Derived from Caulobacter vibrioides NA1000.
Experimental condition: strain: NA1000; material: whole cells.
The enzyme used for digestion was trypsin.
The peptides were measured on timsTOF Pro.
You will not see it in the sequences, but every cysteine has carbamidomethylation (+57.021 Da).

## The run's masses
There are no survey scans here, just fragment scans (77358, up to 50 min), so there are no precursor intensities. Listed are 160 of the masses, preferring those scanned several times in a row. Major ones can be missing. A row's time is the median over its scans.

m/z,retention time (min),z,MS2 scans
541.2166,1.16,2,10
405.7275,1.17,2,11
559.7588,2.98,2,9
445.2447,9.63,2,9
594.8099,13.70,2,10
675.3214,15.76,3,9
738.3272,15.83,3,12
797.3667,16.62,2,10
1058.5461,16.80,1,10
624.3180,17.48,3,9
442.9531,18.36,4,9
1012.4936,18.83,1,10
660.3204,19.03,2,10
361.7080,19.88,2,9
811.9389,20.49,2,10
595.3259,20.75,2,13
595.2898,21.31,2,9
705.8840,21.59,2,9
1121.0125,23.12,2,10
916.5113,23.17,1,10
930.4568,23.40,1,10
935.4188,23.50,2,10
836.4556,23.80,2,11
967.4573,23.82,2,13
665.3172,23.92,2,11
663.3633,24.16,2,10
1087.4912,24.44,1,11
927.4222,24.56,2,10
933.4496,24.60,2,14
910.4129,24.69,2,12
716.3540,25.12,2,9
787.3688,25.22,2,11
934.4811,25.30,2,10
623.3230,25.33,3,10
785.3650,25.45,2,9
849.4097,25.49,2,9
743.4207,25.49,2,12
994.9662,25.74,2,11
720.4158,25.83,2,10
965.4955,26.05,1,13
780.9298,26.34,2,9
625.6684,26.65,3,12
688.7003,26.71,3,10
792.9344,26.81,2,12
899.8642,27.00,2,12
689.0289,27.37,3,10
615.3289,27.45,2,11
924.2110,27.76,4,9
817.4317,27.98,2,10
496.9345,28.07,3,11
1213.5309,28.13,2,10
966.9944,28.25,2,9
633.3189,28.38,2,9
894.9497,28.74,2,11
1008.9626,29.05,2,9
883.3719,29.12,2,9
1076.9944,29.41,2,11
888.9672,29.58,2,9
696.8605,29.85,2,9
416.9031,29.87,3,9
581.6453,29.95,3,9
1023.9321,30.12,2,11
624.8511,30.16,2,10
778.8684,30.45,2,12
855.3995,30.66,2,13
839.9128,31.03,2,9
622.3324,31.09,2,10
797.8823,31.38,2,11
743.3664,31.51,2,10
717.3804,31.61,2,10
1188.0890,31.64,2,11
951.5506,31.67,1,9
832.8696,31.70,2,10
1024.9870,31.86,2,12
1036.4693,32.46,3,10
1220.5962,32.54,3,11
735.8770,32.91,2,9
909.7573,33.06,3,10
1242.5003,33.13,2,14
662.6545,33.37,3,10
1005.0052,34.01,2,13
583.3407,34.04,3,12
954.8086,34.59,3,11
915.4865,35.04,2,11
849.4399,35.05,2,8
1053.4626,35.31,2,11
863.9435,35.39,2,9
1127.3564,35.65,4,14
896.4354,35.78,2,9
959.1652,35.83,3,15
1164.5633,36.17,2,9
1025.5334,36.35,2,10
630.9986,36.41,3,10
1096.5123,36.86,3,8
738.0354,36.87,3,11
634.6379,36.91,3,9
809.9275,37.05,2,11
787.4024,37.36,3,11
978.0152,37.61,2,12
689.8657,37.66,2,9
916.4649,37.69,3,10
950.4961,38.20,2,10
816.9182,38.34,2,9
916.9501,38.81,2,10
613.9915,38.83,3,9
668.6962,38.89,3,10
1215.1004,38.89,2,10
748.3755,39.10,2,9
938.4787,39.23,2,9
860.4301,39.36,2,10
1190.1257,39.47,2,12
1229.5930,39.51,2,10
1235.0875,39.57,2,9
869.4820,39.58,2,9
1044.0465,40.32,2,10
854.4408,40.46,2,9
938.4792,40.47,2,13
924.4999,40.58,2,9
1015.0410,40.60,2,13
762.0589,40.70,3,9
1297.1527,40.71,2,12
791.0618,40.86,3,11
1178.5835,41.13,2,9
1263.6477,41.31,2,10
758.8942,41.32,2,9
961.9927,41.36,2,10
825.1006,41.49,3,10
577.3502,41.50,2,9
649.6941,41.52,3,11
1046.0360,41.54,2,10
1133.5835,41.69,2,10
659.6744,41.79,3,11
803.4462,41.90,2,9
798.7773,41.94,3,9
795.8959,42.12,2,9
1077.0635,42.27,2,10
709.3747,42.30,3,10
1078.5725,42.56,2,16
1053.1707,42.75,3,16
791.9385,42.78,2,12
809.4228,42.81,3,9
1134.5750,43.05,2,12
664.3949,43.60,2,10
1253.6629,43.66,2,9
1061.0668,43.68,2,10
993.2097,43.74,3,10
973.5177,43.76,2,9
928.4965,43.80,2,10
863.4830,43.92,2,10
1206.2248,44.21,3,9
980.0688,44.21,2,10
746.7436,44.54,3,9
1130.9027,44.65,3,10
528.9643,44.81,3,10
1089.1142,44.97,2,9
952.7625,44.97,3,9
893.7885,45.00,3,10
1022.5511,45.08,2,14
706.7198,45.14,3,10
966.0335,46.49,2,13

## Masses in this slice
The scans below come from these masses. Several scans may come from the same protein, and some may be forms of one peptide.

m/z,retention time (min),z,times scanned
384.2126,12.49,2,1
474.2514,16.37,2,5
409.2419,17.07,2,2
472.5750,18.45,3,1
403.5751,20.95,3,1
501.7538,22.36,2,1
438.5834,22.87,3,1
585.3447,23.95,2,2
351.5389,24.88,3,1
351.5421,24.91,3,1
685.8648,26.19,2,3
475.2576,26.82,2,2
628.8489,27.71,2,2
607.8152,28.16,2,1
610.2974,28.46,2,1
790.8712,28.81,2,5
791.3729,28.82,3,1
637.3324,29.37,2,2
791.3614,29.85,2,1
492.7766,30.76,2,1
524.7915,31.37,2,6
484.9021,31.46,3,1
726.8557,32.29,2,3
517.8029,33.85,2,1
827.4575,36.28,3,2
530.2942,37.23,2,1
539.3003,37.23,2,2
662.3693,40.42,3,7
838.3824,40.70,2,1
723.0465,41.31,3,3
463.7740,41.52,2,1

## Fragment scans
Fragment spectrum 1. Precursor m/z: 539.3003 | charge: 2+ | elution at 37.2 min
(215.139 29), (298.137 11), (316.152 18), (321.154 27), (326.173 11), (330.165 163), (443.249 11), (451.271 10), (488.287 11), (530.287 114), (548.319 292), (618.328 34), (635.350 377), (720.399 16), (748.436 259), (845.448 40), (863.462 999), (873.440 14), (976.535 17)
Best match: TIDLSPLYR
Estimated probability: 99%
Assignments:
m/z 451.27: y(3)
m/z 548.32: y(4)
m/z 635.35: y(5)
m/z 748.44: y(6)
m/z 863.46: y(7)
m/z 976.54: y(8)
m/z 215.14: b(2)
m/z 330.17: b(3)
m/z 443.25: b(4)
m/z 530.29: b(5)
m/z 321.15: y(2)-NH3
m/z 618.33: y(5)-NH3
m/z 845.45: y(7)-H2O
m/z 316.15: int(DLS)

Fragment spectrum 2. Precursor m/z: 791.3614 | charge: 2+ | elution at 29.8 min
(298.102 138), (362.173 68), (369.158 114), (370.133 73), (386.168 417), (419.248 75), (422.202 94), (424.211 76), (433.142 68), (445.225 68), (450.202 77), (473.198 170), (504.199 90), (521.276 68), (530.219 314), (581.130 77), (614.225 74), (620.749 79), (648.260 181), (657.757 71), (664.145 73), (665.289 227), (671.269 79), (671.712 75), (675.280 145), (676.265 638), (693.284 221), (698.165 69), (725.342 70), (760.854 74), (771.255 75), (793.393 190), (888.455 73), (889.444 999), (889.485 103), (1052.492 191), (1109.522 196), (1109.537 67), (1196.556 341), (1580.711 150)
Best match: NEAASGYPPYN[+0.9840]IER
Estimated probability: 70%
Assignments:
m/z 889.44: y(7)
m/z 445.23: y(7)++
m/z 1052.49: y(8)
m/z 1109.52: y(9)
m/z 1196.56: y(10)
m/z 386.17: b(4)
m/z 473.20: b(5)
m/z 530.22: b(6)
m/z 693.28: b(7)
m/z 725.34: y(13)-H2O++
m/z 298.10: b(3)-NH3
m/z 675.28: b(7)-H2O
m/z 676.27: b(7)-NH3
m/z 665.29: a(7)

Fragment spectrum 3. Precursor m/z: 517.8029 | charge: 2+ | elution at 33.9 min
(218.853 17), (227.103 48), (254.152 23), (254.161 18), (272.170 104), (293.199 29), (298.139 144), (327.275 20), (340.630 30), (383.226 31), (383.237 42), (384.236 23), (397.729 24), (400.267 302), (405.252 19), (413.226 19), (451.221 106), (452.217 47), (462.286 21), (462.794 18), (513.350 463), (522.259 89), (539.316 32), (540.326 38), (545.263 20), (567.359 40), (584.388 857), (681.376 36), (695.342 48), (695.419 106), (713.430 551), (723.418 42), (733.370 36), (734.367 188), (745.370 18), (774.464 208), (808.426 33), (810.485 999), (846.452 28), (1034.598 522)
Best match: [-18.0106]-ELPEALKPR
Estimated probability: 90%
Assignments:
m/z 272.17: y(2)
m/z 400.27: y(3)
m/z 513.35: y(4)
m/z 584.39: y(5)
m/z 713.43: y(6)
m/z 810.49: y(7)
m/z 462.29: y(8)++
m/z 451.22: b(4)
m/z 522.26: b(5)
m/z 254.16: y(2)-H2O
m/z 383.24: y(3)-NH3
m/z 567.36: y(5)-NH3
m/z 695.42: y(6)-H2O
m/z 1034.60: precursor
m/z 227.10: int(PE)
m/z 298.14: int(PEA)
m/z 539.32: int(PEALK)

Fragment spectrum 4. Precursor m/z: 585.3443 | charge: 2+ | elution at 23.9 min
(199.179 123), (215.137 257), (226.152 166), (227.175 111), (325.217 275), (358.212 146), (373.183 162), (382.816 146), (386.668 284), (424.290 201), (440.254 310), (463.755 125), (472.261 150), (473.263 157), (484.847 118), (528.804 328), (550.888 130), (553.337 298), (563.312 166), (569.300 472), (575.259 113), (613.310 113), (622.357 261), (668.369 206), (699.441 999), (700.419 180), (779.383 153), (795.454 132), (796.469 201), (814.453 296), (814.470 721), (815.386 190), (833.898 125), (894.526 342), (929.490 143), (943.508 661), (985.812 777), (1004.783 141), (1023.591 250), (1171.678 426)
Best match: LLEDPKVVEK
Estimated probability: 99%
Assignments:
m/z 699.44: y(6)
m/z 814.47: y(7)
m/z 943.51: y(8)
m/z 472.26: y(8)++
m/z 528.80: y(9)++
m/z 227.18: b(2)
m/z 795.45: b(7)
m/z 894.53: b(8)
m/z 1023.59: b(9)
m/z 796.47: y(7)-H2O
m/z 199.18: a(2)
m/z 424.29: int(PKVV)
m/z 440.25: int(DPKV)
m/z 553.34: int(PKVVE)

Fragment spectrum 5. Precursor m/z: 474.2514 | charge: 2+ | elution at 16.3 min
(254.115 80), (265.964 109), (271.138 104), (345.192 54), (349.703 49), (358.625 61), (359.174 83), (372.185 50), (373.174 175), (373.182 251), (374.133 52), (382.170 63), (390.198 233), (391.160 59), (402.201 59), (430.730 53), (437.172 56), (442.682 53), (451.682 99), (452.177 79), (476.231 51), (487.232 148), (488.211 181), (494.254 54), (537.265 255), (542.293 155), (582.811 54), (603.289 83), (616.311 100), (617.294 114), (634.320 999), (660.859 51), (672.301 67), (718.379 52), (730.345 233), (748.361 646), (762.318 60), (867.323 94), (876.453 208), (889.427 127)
Best match: AKNPFQDK
Estimated probability: 99%
Assignments:
m/z 390.20: y(3)
m/z 537.27: y(4)
m/z 634.32: y(5)
m/z 748.36: y(6)
m/z 876.45: y(7)
m/z 372.19: y(3)-H2O
m/z 373.17: y(3)-NH3
m/z 616.31: y(5)-H2O
m/z 617.29: y(5)-NH3
m/z 730.35: y(6)-H2O
m/z 271.14: b(5)-NH3++
m/z 359.17: int(NPF)
m/z 391.16: int(FQD)
m/z 487.23: int(NPFQ)
m/z 488.21: int(PFQD)

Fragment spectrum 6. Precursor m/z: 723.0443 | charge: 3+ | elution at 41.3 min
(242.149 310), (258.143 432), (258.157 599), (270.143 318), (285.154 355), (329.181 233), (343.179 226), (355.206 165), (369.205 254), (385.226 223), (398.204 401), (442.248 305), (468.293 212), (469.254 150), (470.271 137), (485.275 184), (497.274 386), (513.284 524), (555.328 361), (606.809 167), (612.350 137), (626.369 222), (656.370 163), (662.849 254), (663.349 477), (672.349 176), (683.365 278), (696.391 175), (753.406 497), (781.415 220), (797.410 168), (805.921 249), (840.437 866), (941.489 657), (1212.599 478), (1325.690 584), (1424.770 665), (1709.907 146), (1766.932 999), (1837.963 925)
Best match: unassigned

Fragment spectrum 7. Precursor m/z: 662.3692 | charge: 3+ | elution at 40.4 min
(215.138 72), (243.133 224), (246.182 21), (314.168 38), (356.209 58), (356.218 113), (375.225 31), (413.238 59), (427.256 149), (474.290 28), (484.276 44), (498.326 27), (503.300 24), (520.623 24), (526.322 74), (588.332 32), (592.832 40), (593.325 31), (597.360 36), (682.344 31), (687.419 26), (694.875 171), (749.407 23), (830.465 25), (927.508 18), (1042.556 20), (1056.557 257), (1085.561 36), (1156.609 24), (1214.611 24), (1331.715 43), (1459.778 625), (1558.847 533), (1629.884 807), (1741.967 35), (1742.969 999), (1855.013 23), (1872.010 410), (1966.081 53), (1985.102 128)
Best match: IEIAVAGFKPEELNVEVK
Estimated probability: 99%
Assignments:
m/z 246.18: y(2)
m/z 375.23: y(3)
m/z 474.29: y(4)
m/z 588.33: y(5)
m/z 830.47: y(7)
m/z 1056.56: y(9)
m/z 592.83: y(10)++
m/z 1331.72: y(11)
m/z 694.88: y(12)++
m/z 1459.78: y(13)
m/z 1558.85: y(14)
m/z 1629.88: y(15)
m/z 1742.97: y(16)
m/z 1872.01: y(17)
m/z 243.13: b(2)
m/z 356.22: b(3)
m/z 427.26: b(4)
m/z 526.32: b(5)
m/z 597.36: b(6)
m/z 1855.01: y(17)-NH3
m/z 927.51: y(17)-H2O++
m/z 215.14: a(2)
m/z 498.33: a(5)
m/z 1985.10: precursor
m/z 314.17: int(EIA)
m/z 413.24: int(EIAV)
m/z 682.34: int(PEELNV)

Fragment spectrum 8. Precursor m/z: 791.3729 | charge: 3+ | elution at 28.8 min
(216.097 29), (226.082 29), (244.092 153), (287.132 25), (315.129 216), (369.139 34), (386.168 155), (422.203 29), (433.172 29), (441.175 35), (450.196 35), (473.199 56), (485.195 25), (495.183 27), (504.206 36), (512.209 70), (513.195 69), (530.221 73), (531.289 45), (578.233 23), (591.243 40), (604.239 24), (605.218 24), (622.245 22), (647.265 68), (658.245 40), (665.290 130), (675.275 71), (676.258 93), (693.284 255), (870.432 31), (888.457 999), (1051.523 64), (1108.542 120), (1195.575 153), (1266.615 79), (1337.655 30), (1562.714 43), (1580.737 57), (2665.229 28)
Best match: NEAASGYPPYNIERTGENAYR
Estimated probability: 90%
Assignments:
m/z 244.09: b(2)
m/z 315.13: b(3)
m/z 386.17: b(4)
m/z 473.20: b(5)
m/z 530.22: b(6)
m/z 693.28: b(7)
m/z 1562.71: b(14)
m/z 226.08: b(2)-H2O
m/z 369.14: b(4)-NH3
m/z 512.21: b(6)-H2O
m/z 513.20: b(6)-NH3
m/z 675.28: b(7)-H2O
m/z 676.26: b(7)-NH3
m/z 216.10: a(2)
m/z 287.13: a(3)
m/z 665.29: a(7)

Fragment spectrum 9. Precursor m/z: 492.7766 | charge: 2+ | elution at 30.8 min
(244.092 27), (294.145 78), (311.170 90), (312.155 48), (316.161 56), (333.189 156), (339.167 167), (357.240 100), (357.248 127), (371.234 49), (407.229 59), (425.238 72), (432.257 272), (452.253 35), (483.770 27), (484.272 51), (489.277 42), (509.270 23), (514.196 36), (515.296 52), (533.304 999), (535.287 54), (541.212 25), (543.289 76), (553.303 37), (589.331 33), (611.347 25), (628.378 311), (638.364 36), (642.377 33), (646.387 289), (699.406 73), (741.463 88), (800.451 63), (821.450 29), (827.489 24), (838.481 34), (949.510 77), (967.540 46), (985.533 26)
Best match: no peptide assigned

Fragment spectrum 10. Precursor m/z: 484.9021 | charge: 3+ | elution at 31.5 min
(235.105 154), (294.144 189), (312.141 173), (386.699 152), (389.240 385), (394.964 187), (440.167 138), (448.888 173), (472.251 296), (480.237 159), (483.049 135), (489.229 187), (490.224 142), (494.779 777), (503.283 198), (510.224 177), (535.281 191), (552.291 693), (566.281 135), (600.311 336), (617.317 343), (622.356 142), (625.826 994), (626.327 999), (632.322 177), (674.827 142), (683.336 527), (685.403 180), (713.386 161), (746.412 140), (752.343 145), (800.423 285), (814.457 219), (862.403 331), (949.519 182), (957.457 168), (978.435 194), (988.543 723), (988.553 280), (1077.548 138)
Best match: SDFDSLRDQIEK
Estimated probability: 99%
Assignments:
m/z 389.24: y(3)
m/z 632.32: y(5)
m/z 988.54: y(8)
m/z 494.78: y(8)++
m/z 552.29: y(9)++
m/z 625.83: y(10)++
m/z 683.34: y(11)++
m/z 617.32: y(10)-NH3++
m/z 674.83: y(11)-NH3++
m/z 472.25: int(DSLR)
m/z 626.33: y(10)++ 13C

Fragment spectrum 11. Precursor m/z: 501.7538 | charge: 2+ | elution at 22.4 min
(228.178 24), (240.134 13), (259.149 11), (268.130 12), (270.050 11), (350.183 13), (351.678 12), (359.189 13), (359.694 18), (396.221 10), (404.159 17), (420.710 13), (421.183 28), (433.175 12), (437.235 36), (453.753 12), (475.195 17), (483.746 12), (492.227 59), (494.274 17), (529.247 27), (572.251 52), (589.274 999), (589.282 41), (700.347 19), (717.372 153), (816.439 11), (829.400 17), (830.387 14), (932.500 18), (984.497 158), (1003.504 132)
Best match: no peptide assigned

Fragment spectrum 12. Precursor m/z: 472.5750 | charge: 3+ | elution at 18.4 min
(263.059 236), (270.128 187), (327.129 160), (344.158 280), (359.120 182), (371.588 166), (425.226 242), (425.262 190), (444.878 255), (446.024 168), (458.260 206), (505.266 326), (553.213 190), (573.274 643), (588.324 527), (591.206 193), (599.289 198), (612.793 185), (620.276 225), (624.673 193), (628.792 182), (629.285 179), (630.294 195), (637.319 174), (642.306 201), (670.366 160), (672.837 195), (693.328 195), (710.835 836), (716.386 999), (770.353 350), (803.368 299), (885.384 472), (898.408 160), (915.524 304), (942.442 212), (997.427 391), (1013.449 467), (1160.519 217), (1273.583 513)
Best match: AANDEAKQYLHR
Estimated probability: 99%
Assignments:
m/z 425.26: y(3)
m/z 588.32: y(4)
m/z 716.39: y(5)
m/z 915.52: y(7)
m/z 458.26: y(7)++
m/z 637.32: y(10)++
m/z 672.84: y(11)++
m/z 612.79: b(11)-NH3++
m/z 359.12: int(NDE)

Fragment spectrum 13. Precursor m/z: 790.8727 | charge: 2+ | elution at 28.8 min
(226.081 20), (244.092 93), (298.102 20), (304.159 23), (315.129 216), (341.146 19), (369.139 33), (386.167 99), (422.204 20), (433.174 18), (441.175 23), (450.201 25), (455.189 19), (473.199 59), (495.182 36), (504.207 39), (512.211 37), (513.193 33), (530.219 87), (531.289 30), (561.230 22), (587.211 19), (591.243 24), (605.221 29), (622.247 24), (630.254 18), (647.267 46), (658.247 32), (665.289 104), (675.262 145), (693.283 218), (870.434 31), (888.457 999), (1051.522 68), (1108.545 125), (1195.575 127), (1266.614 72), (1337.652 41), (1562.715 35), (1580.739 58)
Compared with scan 8, the neutral mass is about 791.37 Da lighter. Shared peaks include that scan's b(2), b(3), b(4), b(5), b(6) and b(7).
Best match: NEAASGYPPYNIER
Estimated probability: 99%
Assignments:
m/z 304.16: y(2)
m/z 531.29: y(4)
m/z 888.46: y(7)
m/z 1051.52: y(8)
m/z 1108.55: y(9)
m/z 1195.58: y(10)
m/z 1266.61: y(11)
m/z 1337.65: y(12)
m/z 244.09: b(2)
m/z 315.13: b(3)
m/z 386.17: b(4)
m/z 473.20: b(5)
m/z 530.22: b(6)
m/z 693.28: b(7)
m/z 226.08: b(2)-H2O
m/z 298.10: b(3)-NH3
m/z 369.14: b(4)-NH3
m/z 455.19: b(5)-H2O
m/z 512.21: b(6)-H2O
m/z 513.19: b(6)-NH3
m/z 665.29: a(7)
m/z 1580.74: precursor

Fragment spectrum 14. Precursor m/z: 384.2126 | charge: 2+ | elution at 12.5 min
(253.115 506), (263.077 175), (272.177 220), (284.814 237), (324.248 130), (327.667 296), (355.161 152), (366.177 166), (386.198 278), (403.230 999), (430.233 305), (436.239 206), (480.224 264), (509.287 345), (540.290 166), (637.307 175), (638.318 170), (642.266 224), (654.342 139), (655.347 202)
Best match: HVAGDIR
Estimated probability: 70%
Assignments:
m/z 403.23: y(3)
m/z 480.22: b(5)
m/z 386.20: y(3)-NH3

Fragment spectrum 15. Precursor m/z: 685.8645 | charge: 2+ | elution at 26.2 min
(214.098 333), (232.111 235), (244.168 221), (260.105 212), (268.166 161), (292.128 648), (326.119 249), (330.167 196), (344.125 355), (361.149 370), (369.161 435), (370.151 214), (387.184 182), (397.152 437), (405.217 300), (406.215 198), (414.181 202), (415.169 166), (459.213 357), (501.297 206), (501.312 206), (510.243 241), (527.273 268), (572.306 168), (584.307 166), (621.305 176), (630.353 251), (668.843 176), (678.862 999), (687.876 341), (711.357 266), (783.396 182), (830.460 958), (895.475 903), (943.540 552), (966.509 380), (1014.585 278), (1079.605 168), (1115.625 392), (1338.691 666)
Best match: YQLALAQAHEAR
Estimated probability: 90%
Assignments:
m/z 711.36: y(6)
m/z 895.48: y(8)
m/z 966.51: y(9)
m/z 1079.61: y(10)
m/z 292.13: b(2)
m/z 405.22: b(3)
m/z 572.31: b(5)-NH3

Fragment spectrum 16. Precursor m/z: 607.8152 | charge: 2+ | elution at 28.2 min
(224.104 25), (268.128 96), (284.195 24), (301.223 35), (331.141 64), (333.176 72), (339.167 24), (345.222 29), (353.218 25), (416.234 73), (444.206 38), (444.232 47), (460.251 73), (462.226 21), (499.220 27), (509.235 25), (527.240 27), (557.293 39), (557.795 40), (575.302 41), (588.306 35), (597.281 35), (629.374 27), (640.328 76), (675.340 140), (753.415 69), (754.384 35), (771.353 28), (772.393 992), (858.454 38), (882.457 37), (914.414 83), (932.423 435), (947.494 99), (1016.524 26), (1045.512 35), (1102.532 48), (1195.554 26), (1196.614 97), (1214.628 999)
Best match: TPS[-18.0106]ASTLIEGEK
Estimated probability: 55%
Not ruled out: T[-18.0106]PSASTLIEGEK, 25%
Assignments for the leading candidate:
m/z 333.18: y(3)
m/z 462.23: y(4)
m/z 575.30: y(5)
m/z 947.49: y(9)
m/z 1016.52: y(10)
m/z 557.29: y(11)++
m/z 268.13: b(3)
m/z 339.17: b(4)
m/z 527.24: b(6)
m/z 640.33: b(7)
m/z 753.42: b(8)
m/z 882.46: b(9)
m/z 444.21: y(4)-H2O
m/z 772.39: y(7)-NH3
m/z 858.45: y(8)-H2O
m/z 509.24: b(6)-H2O
m/z 1214.63: precursor
m/z 557.80: y(11)++ 13C

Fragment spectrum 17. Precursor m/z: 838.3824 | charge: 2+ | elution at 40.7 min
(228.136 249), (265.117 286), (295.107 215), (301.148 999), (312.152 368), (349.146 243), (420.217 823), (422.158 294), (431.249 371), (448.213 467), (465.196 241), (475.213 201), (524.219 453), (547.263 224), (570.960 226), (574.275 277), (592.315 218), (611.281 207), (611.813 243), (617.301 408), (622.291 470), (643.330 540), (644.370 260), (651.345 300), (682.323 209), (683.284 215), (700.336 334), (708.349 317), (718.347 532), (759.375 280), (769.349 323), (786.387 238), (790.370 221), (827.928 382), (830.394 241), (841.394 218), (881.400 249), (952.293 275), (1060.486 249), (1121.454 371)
Best match: SVNFPVDYAATYEEA
Estimated probability: 55%
Assignments:
m/z 683.28: y(6)
m/z 301.15: b(3)
m/z 448.21: b(4)
m/z 759.38: b(7)

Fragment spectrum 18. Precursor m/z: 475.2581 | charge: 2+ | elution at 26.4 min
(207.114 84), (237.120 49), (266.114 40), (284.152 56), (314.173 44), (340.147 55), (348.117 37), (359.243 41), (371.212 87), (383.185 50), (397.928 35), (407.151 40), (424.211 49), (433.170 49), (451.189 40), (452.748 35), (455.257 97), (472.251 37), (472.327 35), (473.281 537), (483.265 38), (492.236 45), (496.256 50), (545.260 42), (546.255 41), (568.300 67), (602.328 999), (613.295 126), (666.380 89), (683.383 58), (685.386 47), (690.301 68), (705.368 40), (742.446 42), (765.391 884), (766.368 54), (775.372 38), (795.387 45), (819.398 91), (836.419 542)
Best match: LAYENLAR
Estimated probability: 99%
Assignments:
m/z 359.24: y(3)
m/z 473.28: y(4)
m/z 602.33: y(5)
m/z 765.39: y(6)
m/z 836.42: y(7)
m/z 819.40: y(7)-NH3

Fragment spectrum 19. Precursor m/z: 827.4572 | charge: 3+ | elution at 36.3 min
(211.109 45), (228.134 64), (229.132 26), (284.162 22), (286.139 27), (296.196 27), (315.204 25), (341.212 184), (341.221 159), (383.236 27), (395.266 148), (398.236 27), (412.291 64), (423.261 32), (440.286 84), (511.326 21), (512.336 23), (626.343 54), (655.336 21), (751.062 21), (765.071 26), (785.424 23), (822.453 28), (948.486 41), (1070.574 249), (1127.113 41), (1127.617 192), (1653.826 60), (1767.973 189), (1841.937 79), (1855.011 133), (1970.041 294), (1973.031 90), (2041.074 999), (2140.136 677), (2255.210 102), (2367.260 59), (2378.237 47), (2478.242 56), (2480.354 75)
Best match: LNLVADSPELLEAKPEHIQVHK
Estimated probability: 90%
Assignments:
m/z 383.24: y(3)
m/z 1767.97: y(15)
m/z 1855.01: y(16)
m/z 2041.07: y(18)
m/z 2140.14: y(19)
m/z 1070.57: y(19)++
m/z 1127.11: y(20)++
m/z 2367.26: y(21)
m/z 228.13: b(2)
m/z 341.22: b(3)
m/z 440.29: b(4)
m/z 511.33: b(5)
m/z 626.34: b(6)
m/z 1970.04: b(18)
m/z 211.11: b(2)-NH3
m/z 423.26: b(4)-NH3
m/z 412.29: a(4)
m/z 2480.35: precursor
m/z 286.14: int(VAD)
m/z 398.24: int(NLVA)

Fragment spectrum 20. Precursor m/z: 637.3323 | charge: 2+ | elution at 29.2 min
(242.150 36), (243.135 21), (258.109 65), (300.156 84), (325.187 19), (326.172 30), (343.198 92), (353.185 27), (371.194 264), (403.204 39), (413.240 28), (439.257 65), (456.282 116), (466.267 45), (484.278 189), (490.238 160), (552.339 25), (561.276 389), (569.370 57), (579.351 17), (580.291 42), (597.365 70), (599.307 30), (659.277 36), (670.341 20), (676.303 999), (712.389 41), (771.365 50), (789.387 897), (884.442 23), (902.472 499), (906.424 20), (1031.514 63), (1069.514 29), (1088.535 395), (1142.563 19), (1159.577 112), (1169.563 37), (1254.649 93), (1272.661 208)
Best match: LAGELLDASNNR at M+1
Estimated probability: 90%
Assignments:
m/z 403.20: y(3)
m/z 490.24: y(4)
m/z 561.28: y(5)
m/z 676.30: y(6)
m/z 789.39: y(7)
m/z 902.47: y(8)
m/z 1031.51: y(9)
m/z 1088.54: y(10)
m/z 1159.58: y(11)
m/z 580.29: y(11)++
m/z 242.15: b(3)
m/z 371.19: b(4)
m/z 484.28: b(5)
m/z 597.37: b(6)
m/z 712.39: b(7)
m/z 659.28: y(6)-NH3
m/z 353.19: b(4)-H2O
m/z 466.27: b(5)-H2O
m/z 579.35: b(6)-H2O
m/z 343.20: a(4)
m/z 456.28: a(5)
m/z 569.37: a(6)
m/z 1272.66: precursor
m/z 243.14: int(EL)
m/z 258.11: int(AGE)
m/z 300.16: int(GEL)
m/z 413.24: int(GELL)

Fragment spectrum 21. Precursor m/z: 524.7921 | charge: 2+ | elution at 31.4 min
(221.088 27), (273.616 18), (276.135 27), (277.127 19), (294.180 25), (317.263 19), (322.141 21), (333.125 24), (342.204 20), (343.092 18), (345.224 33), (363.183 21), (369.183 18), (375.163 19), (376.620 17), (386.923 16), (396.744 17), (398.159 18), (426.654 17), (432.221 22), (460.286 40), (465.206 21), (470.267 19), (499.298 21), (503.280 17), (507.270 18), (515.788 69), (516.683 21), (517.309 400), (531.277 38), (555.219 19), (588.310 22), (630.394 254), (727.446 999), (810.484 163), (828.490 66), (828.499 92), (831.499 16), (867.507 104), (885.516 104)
Best match: YGTPLGTALR
Estimated probability: 99%
Assignments:
m/z 460.29: y(4)
m/z 517.31: y(5)
m/z 630.39: y(6)
m/z 727.45: y(7)
m/z 828.49: y(8)
m/z 885.52: y(9)
m/z 221.09: b(2)
m/z 322.14: b(3)
m/z 499.30: y(5)-H2O
m/z 810.48: y(8)-H2O
m/z 867.51: y(9)-H2O
m/z 515.79: precursor-H2O++

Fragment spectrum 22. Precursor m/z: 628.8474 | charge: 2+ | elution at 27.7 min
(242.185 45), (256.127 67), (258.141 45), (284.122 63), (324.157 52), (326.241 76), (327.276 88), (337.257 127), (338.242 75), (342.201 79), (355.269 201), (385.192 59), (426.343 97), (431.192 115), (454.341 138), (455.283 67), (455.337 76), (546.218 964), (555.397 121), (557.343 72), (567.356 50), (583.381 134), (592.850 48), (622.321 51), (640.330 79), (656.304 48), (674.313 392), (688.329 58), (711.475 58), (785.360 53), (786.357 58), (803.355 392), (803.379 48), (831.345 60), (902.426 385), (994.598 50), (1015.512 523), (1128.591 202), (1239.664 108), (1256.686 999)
Best match: unknown

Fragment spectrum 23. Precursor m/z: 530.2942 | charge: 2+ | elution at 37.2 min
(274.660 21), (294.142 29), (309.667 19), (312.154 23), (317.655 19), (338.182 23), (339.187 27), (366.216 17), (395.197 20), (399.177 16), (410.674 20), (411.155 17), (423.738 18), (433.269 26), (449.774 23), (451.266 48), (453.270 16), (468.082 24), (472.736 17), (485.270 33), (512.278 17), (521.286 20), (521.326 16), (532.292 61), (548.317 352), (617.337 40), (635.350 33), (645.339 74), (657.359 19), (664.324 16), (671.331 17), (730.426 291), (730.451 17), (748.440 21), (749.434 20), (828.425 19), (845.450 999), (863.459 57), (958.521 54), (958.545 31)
Best match: TIDLS[-18.0106]PLYR
Estimated probability: 45%
Not ruled out: TID[-18.0106]LSPLYR, 45%
Assignments for the leading candidate:
m/z 338.18: y(2)
m/z 451.27: y(3)
m/z 548.32: y(4)
m/z 274.66: y(4)++
m/z 617.34: y(5)
m/z 730.43: y(6)
m/z 845.45: y(7)
m/z 958.55: y(8)
m/z 512.28: b(5)
m/z 828.43: y(7)-NH3
m/z 312.15: b(3)-H2O
m/z 521.29: precursor-H2O++

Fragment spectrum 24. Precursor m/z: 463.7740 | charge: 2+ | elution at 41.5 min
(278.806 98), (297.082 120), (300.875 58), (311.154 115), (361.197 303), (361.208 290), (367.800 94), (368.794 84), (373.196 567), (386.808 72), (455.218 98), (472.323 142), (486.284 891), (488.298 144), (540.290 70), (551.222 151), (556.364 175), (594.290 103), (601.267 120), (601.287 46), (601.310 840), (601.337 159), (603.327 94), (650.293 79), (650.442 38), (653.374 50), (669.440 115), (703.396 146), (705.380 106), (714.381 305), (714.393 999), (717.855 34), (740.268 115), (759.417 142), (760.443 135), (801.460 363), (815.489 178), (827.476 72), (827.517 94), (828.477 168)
Best match: no peptide assigned

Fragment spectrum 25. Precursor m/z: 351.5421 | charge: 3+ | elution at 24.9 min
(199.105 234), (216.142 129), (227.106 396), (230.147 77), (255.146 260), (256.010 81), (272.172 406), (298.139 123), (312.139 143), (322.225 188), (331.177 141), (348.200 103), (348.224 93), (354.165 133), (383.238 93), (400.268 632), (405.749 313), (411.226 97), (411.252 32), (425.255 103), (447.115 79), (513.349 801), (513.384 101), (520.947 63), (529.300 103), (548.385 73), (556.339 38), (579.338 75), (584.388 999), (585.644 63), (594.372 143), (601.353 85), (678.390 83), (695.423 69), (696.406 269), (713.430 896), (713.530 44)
Against scan 3, this peptide measures about 18.01 Da heavier. Shared peaks include that scan's y(2), y(3), y(4), y(5) and y(6).
Best match: ELPEALKPR
Estimated probability: 99%
Assignments:
m/z 272.17: y(2)
m/z 400.27: y(3)
m/z 513.35: y(4)
m/z 584.39: y(5)
m/z 713.43: y(6)
m/z 405.75: y(7)++
m/z 255.15: y(2)-NH3
m/z 383.24: y(3)-NH3
m/z 695.42: y(6)-H2O
m/z 696.41: y(6)-NH3
m/z 298.14: int(PEA)
m/z 411.23: int(LPEA)

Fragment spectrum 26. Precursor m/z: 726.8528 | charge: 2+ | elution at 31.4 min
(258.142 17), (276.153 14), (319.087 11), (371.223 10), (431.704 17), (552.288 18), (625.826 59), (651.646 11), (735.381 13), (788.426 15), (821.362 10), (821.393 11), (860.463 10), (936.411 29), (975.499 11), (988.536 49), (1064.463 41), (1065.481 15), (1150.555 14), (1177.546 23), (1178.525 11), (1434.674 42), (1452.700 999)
The same neutral mass as scan 10, in a different charge state and at about the same time. Shared peaks include scan 10's y(8), y(9)++ and y(10)++.
Best match: SDFDSLRDQIEK
Estimated probability: 99%
Assignments:
m/z 276.15: y(2)
m/z 788.43: y(6)
m/z 988.54: y(8)
m/z 552.29: y(9)++
m/z 625.83: y(10)++
m/z 821.39: b(7)
m/z 936.41: b(8)
m/z 1064.46: b(9)
m/z 1177.55: b(10)
m/z 258.14: y(2)-H2O
m/z 371.22: y(3)-H2O
m/z 1452.70: precursor

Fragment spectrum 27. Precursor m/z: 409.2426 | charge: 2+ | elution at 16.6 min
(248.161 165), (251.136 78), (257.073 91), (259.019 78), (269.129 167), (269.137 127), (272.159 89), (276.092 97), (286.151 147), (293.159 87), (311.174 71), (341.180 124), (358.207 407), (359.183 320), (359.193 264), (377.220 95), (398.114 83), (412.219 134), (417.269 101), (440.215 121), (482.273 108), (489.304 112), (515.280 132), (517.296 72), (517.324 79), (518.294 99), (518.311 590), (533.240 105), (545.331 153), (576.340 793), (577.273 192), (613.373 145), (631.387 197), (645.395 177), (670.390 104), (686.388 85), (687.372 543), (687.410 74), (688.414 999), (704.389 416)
Best match: LQSLQTK
Estimated probability: 85%
Assignments:
m/z 248.16: y(2)
m/z 489.30: y(4)
m/z 576.34: y(5)
m/z 704.39: y(6)
m/z 358.21: y(3)-H2O
m/z 359.19: y(3)-NH3
m/z 686.39: y(6)-H2O
m/z 687.37: y(6)-NH3
m/z 311.17: b(3)-H2O

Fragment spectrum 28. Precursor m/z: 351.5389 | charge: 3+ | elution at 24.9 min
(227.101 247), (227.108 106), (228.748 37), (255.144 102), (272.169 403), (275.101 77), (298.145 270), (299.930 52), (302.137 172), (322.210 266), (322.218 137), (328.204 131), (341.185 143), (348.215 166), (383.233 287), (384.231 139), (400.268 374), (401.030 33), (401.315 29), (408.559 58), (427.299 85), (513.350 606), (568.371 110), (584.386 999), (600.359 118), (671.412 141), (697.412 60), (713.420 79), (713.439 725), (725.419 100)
Same precursor as scan 25 and at about the same time. Shared peaks include scan 25's y(2), y(3), y(4), y(5) and y(6).
Best match: ELPEALKPR
Estimated probability: 90%
Assignments:
m/z 272.17: y(2)
m/z 400.27: y(3)
m/z 513.35: y(4)
m/z 584.39: y(5)
m/z 713.44: y(6)
m/z 255.14: y(2)-NH3
m/z 383.23: y(3)-NH3
m/z 348.22: y(6)-H2O++
m/z 227.10: int(PE)

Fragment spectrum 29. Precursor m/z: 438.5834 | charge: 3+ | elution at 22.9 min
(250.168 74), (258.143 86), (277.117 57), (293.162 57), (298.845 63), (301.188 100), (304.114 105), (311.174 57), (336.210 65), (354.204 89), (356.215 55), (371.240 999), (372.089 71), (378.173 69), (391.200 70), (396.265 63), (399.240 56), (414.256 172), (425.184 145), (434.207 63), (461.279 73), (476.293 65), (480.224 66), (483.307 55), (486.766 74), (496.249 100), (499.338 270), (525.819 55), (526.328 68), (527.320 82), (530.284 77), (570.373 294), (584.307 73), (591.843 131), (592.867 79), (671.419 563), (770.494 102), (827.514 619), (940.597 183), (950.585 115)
Best match: MNQLGVTAKPVR
Estimated probability: 99%
Assignments:
m/z 371.24: y(3)
m/z 499.34: y(4)
m/z 250.17: y(4)++
m/z 570.37: y(5)
m/z 671.42: y(6)
m/z 336.21: y(6)++
m/z 770.49: y(7)
m/z 827.51: y(8)
m/z 414.26: y(8)++
m/z 940.60: y(9)
m/z 591.84: y(11)++
m/z 525.82: y(10)-H2O++
m/z 258.14: int(GVT)
m/z 301.19: int(TAK)

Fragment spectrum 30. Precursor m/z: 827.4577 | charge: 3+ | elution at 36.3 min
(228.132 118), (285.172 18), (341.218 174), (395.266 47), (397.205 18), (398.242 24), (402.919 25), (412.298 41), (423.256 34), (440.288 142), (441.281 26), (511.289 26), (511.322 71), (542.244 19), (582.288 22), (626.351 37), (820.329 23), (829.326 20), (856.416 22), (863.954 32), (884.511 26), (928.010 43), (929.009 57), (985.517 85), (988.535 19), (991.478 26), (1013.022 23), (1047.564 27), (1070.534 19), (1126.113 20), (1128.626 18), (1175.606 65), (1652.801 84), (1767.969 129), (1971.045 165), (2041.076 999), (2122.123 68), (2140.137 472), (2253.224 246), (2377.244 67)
Same precursor as scan 19 and at about the same time. Shared peaks include scan 19's b(2), b(3), b(4), b(5), b(6), y(15), y(18) and y(19).
Best match: LNLVADSPELLEAKPEHIQVHK
Estimated probability: 90%
Assignments:
m/z 511.29: y(4)
m/z 1767.97: y(15)
m/z 928.01: y(16)++
m/z 2041.08: y(18)
m/z 2140.14: y(19)
m/z 2253.22: y(20)
m/z 228.13: b(2)
m/z 341.22: b(3)
m/z 440.29: b(4)
m/z 511.32: b(5)
m/z 626.35: b(6)
m/z 929.01: b(17)++
m/z 985.52: b(18)++
m/z 2122.12: y(19)-H2O
m/z 1175.61: y(21)-NH3++
m/z 423.26: b(4)-NH3
m/z 398.24: int(NLVA)

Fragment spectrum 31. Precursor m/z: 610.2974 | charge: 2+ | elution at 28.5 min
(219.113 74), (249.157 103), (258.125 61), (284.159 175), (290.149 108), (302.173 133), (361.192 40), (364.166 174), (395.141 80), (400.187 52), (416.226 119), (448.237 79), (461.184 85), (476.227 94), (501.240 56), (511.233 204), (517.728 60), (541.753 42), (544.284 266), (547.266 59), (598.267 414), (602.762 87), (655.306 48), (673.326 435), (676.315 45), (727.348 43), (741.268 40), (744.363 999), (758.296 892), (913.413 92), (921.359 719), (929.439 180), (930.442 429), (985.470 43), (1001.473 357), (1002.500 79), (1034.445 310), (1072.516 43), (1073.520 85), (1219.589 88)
Best match: FAAWAEQSGPR
Estimated probability: 99%
Assignments:
m/z 416.23: y(4)
m/z 544.28: y(5)
m/z 673.33: y(6)
m/z 744.36: y(7)
m/z 930.44: y(8)
m/z 1001.47: y(9)
m/z 501.24: y(9)++
m/z 1072.52: y(10)
m/z 219.11: b(2)
m/z 290.15: b(3)
m/z 476.23: b(4)
m/z 547.27: b(5)
m/z 676.32: b(6)
m/z 655.31: y(6)-H2O
m/z 727.35: y(7)-NH3
m/z 364.17: y(7)-NH3++
m/z 913.41: y(8)-NH3
m/z 448.24: a(4)
m/z 1219.59: precursor
m/z 258.13: int(AW)

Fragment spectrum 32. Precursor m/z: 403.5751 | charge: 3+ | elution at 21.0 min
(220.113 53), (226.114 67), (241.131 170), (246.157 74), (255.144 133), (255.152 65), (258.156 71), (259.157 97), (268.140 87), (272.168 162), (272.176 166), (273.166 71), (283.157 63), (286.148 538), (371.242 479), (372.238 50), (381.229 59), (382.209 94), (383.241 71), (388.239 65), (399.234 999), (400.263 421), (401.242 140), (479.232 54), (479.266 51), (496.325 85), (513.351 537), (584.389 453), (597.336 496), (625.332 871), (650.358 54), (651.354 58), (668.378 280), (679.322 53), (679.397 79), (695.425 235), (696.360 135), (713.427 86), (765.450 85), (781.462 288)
Relative to scan 25, the neutral mass is about 156.10 Da heavier. Recurring here: scan 25's y(2), y(3), y(4), y(5) and y(6).
Best match: RELPEALKPR
Estimated probability: 99%
Assignments:
m/z 272.17: y(2)
m/z 400.26: y(3)
m/z 513.35: y(4)
m/z 584.39: y(5)
m/z 713.43: y(6)
m/z 286.15: b(2)
m/z 399.23: b(3)
m/z 625.33: b(5)
m/z 696.36: b(6)
m/z 255.14: y(2)-NH3
m/z 383.24: y(3)-NH3
m/z 496.33: y(4)-NH3
m/z 695.43: y(6)-H2O
m/z 268.14: b(2)-H2O
m/z 381.23: b(3)-H2O
m/z 382.21: b(3)-NH3
m/z 479.27: b(4)-NH3
m/z 258.16: a(2)
m/z 371.24: a(3)
m/z 597.34: a(5)

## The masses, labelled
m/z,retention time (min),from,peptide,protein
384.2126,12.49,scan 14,HVAGDIR (uncertain),"histidine kinase (A0A0H3C466), if the peptide is right"
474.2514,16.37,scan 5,AKNPFQDK,D-xylose 1-dehydrogenase (A0A0H3CBY5)
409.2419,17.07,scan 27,LQSLQTK,fljK (or a close relative)
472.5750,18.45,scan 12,AANDEAKQYLHR,Small heat shock protein (A0A0H3CAF1)
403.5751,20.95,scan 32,RELPEALKPR,Small heat shock protein (A0A0H3CAF1)
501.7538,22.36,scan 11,no label,-
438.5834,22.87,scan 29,MNQLGVTAKPVR,D-xylose 1-dehydrogenase (A0A0H3CBY5)
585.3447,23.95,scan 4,LLEDPKVVEK,cpaH
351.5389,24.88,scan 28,ELPEALKPR,Small heat shock protein (A0A0H3CAF1)
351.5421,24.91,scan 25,ELPEALKPR,Small heat shock protein (A0A0H3CAF1)
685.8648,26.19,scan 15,YQLALAQAHEAR,histidine kinase (A0A0H3C466)
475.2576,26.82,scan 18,LAYENLAR,cpaH
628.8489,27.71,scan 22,no label,-
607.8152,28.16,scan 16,TPS[-18.0106]ASTLIEGEK (uncertain),"Small heat shock protein (A0A0H3CAF1), if the peptide is right"
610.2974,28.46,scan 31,FAAWAEQSGPR,Conserved hypothetical membrane protein (A0A0H3CCH9)
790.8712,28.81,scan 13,NEAASGYPPYNIER,Small heat shock protein (A0A0H3CAF1)
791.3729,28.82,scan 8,NEAASGYPPYNIERTGENAYR,Small heat shock protein (A0A0H3CAF1)
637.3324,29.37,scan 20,LAGELLDASNNR at M+1,rpsG
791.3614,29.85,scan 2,NEAASGYPPYN[+0.9840]IER (uncertain),"Small heat shock protein (A0A0H3CAF1), if the peptide is right"
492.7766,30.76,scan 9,no label,-
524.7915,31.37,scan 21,YGTPLGTALR,cpaH
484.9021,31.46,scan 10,SDFDSLRDQIEK,fljK
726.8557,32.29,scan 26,SDFDSLRDQIEK,fljK
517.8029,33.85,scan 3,[-18.0106]-ELPEALKPR,Small heat shock protein (A0A0H3CAF1)
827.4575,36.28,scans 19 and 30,LNLVADSPELLEAKPEHIQVHK,M61 glycyl aminopeptidase (A0A0H3CCH2)
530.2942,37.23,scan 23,TIDLS[-18.0106]PLYR (site uncertain),Small heat shock protein (A0A0H3CAF1)
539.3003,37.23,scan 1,TIDLSPLYR,Small heat shock protein (A0A0H3CAF1)
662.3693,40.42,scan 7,IEIAVAGFKPEELNVEVK,Small heat shock protein (A0A0H3CAF1)
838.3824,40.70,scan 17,SVNFPVDYAATYEEA (uncertain),"General stress protein 17O (A0A0H3C729), if the peptide is right"
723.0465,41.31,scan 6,no label,-
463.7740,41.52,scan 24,no label,-

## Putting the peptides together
- Scans 1, 3, 7, 8, 12, 13, 23, 25, 28 and 32: 7 peptides of Small heat shock protein (CCNA_02341, A0A0H3CAF1). These scans cover residues 3-11, 29-67, 78-89 and 124-133 of its 152 residues. Scans 2 and 16 may belong here too.
- Scans 4, 18 and 21: 3 peptides of TadC-related pilus assembly protein CpaH (cpaH, A0A0H3CC31). These scans cover residues 128-137, 272-279 and 299-308 of its 362 residues.
- Scans 5 and 29: 2 peptides of D-xylose 1-dehydrogenase (CCNA_03279, A0A0H3CBY5). These scans cover residues 2-9 and 52-63 of its 278 residues.
- Scans 10, 26 and 27: 2 peptides of Flagellin FljK (fljK, P18913). These scans cover residues 115-126 and 244-250 of its 273 residues. 1 of the peptides could also come from a close relative.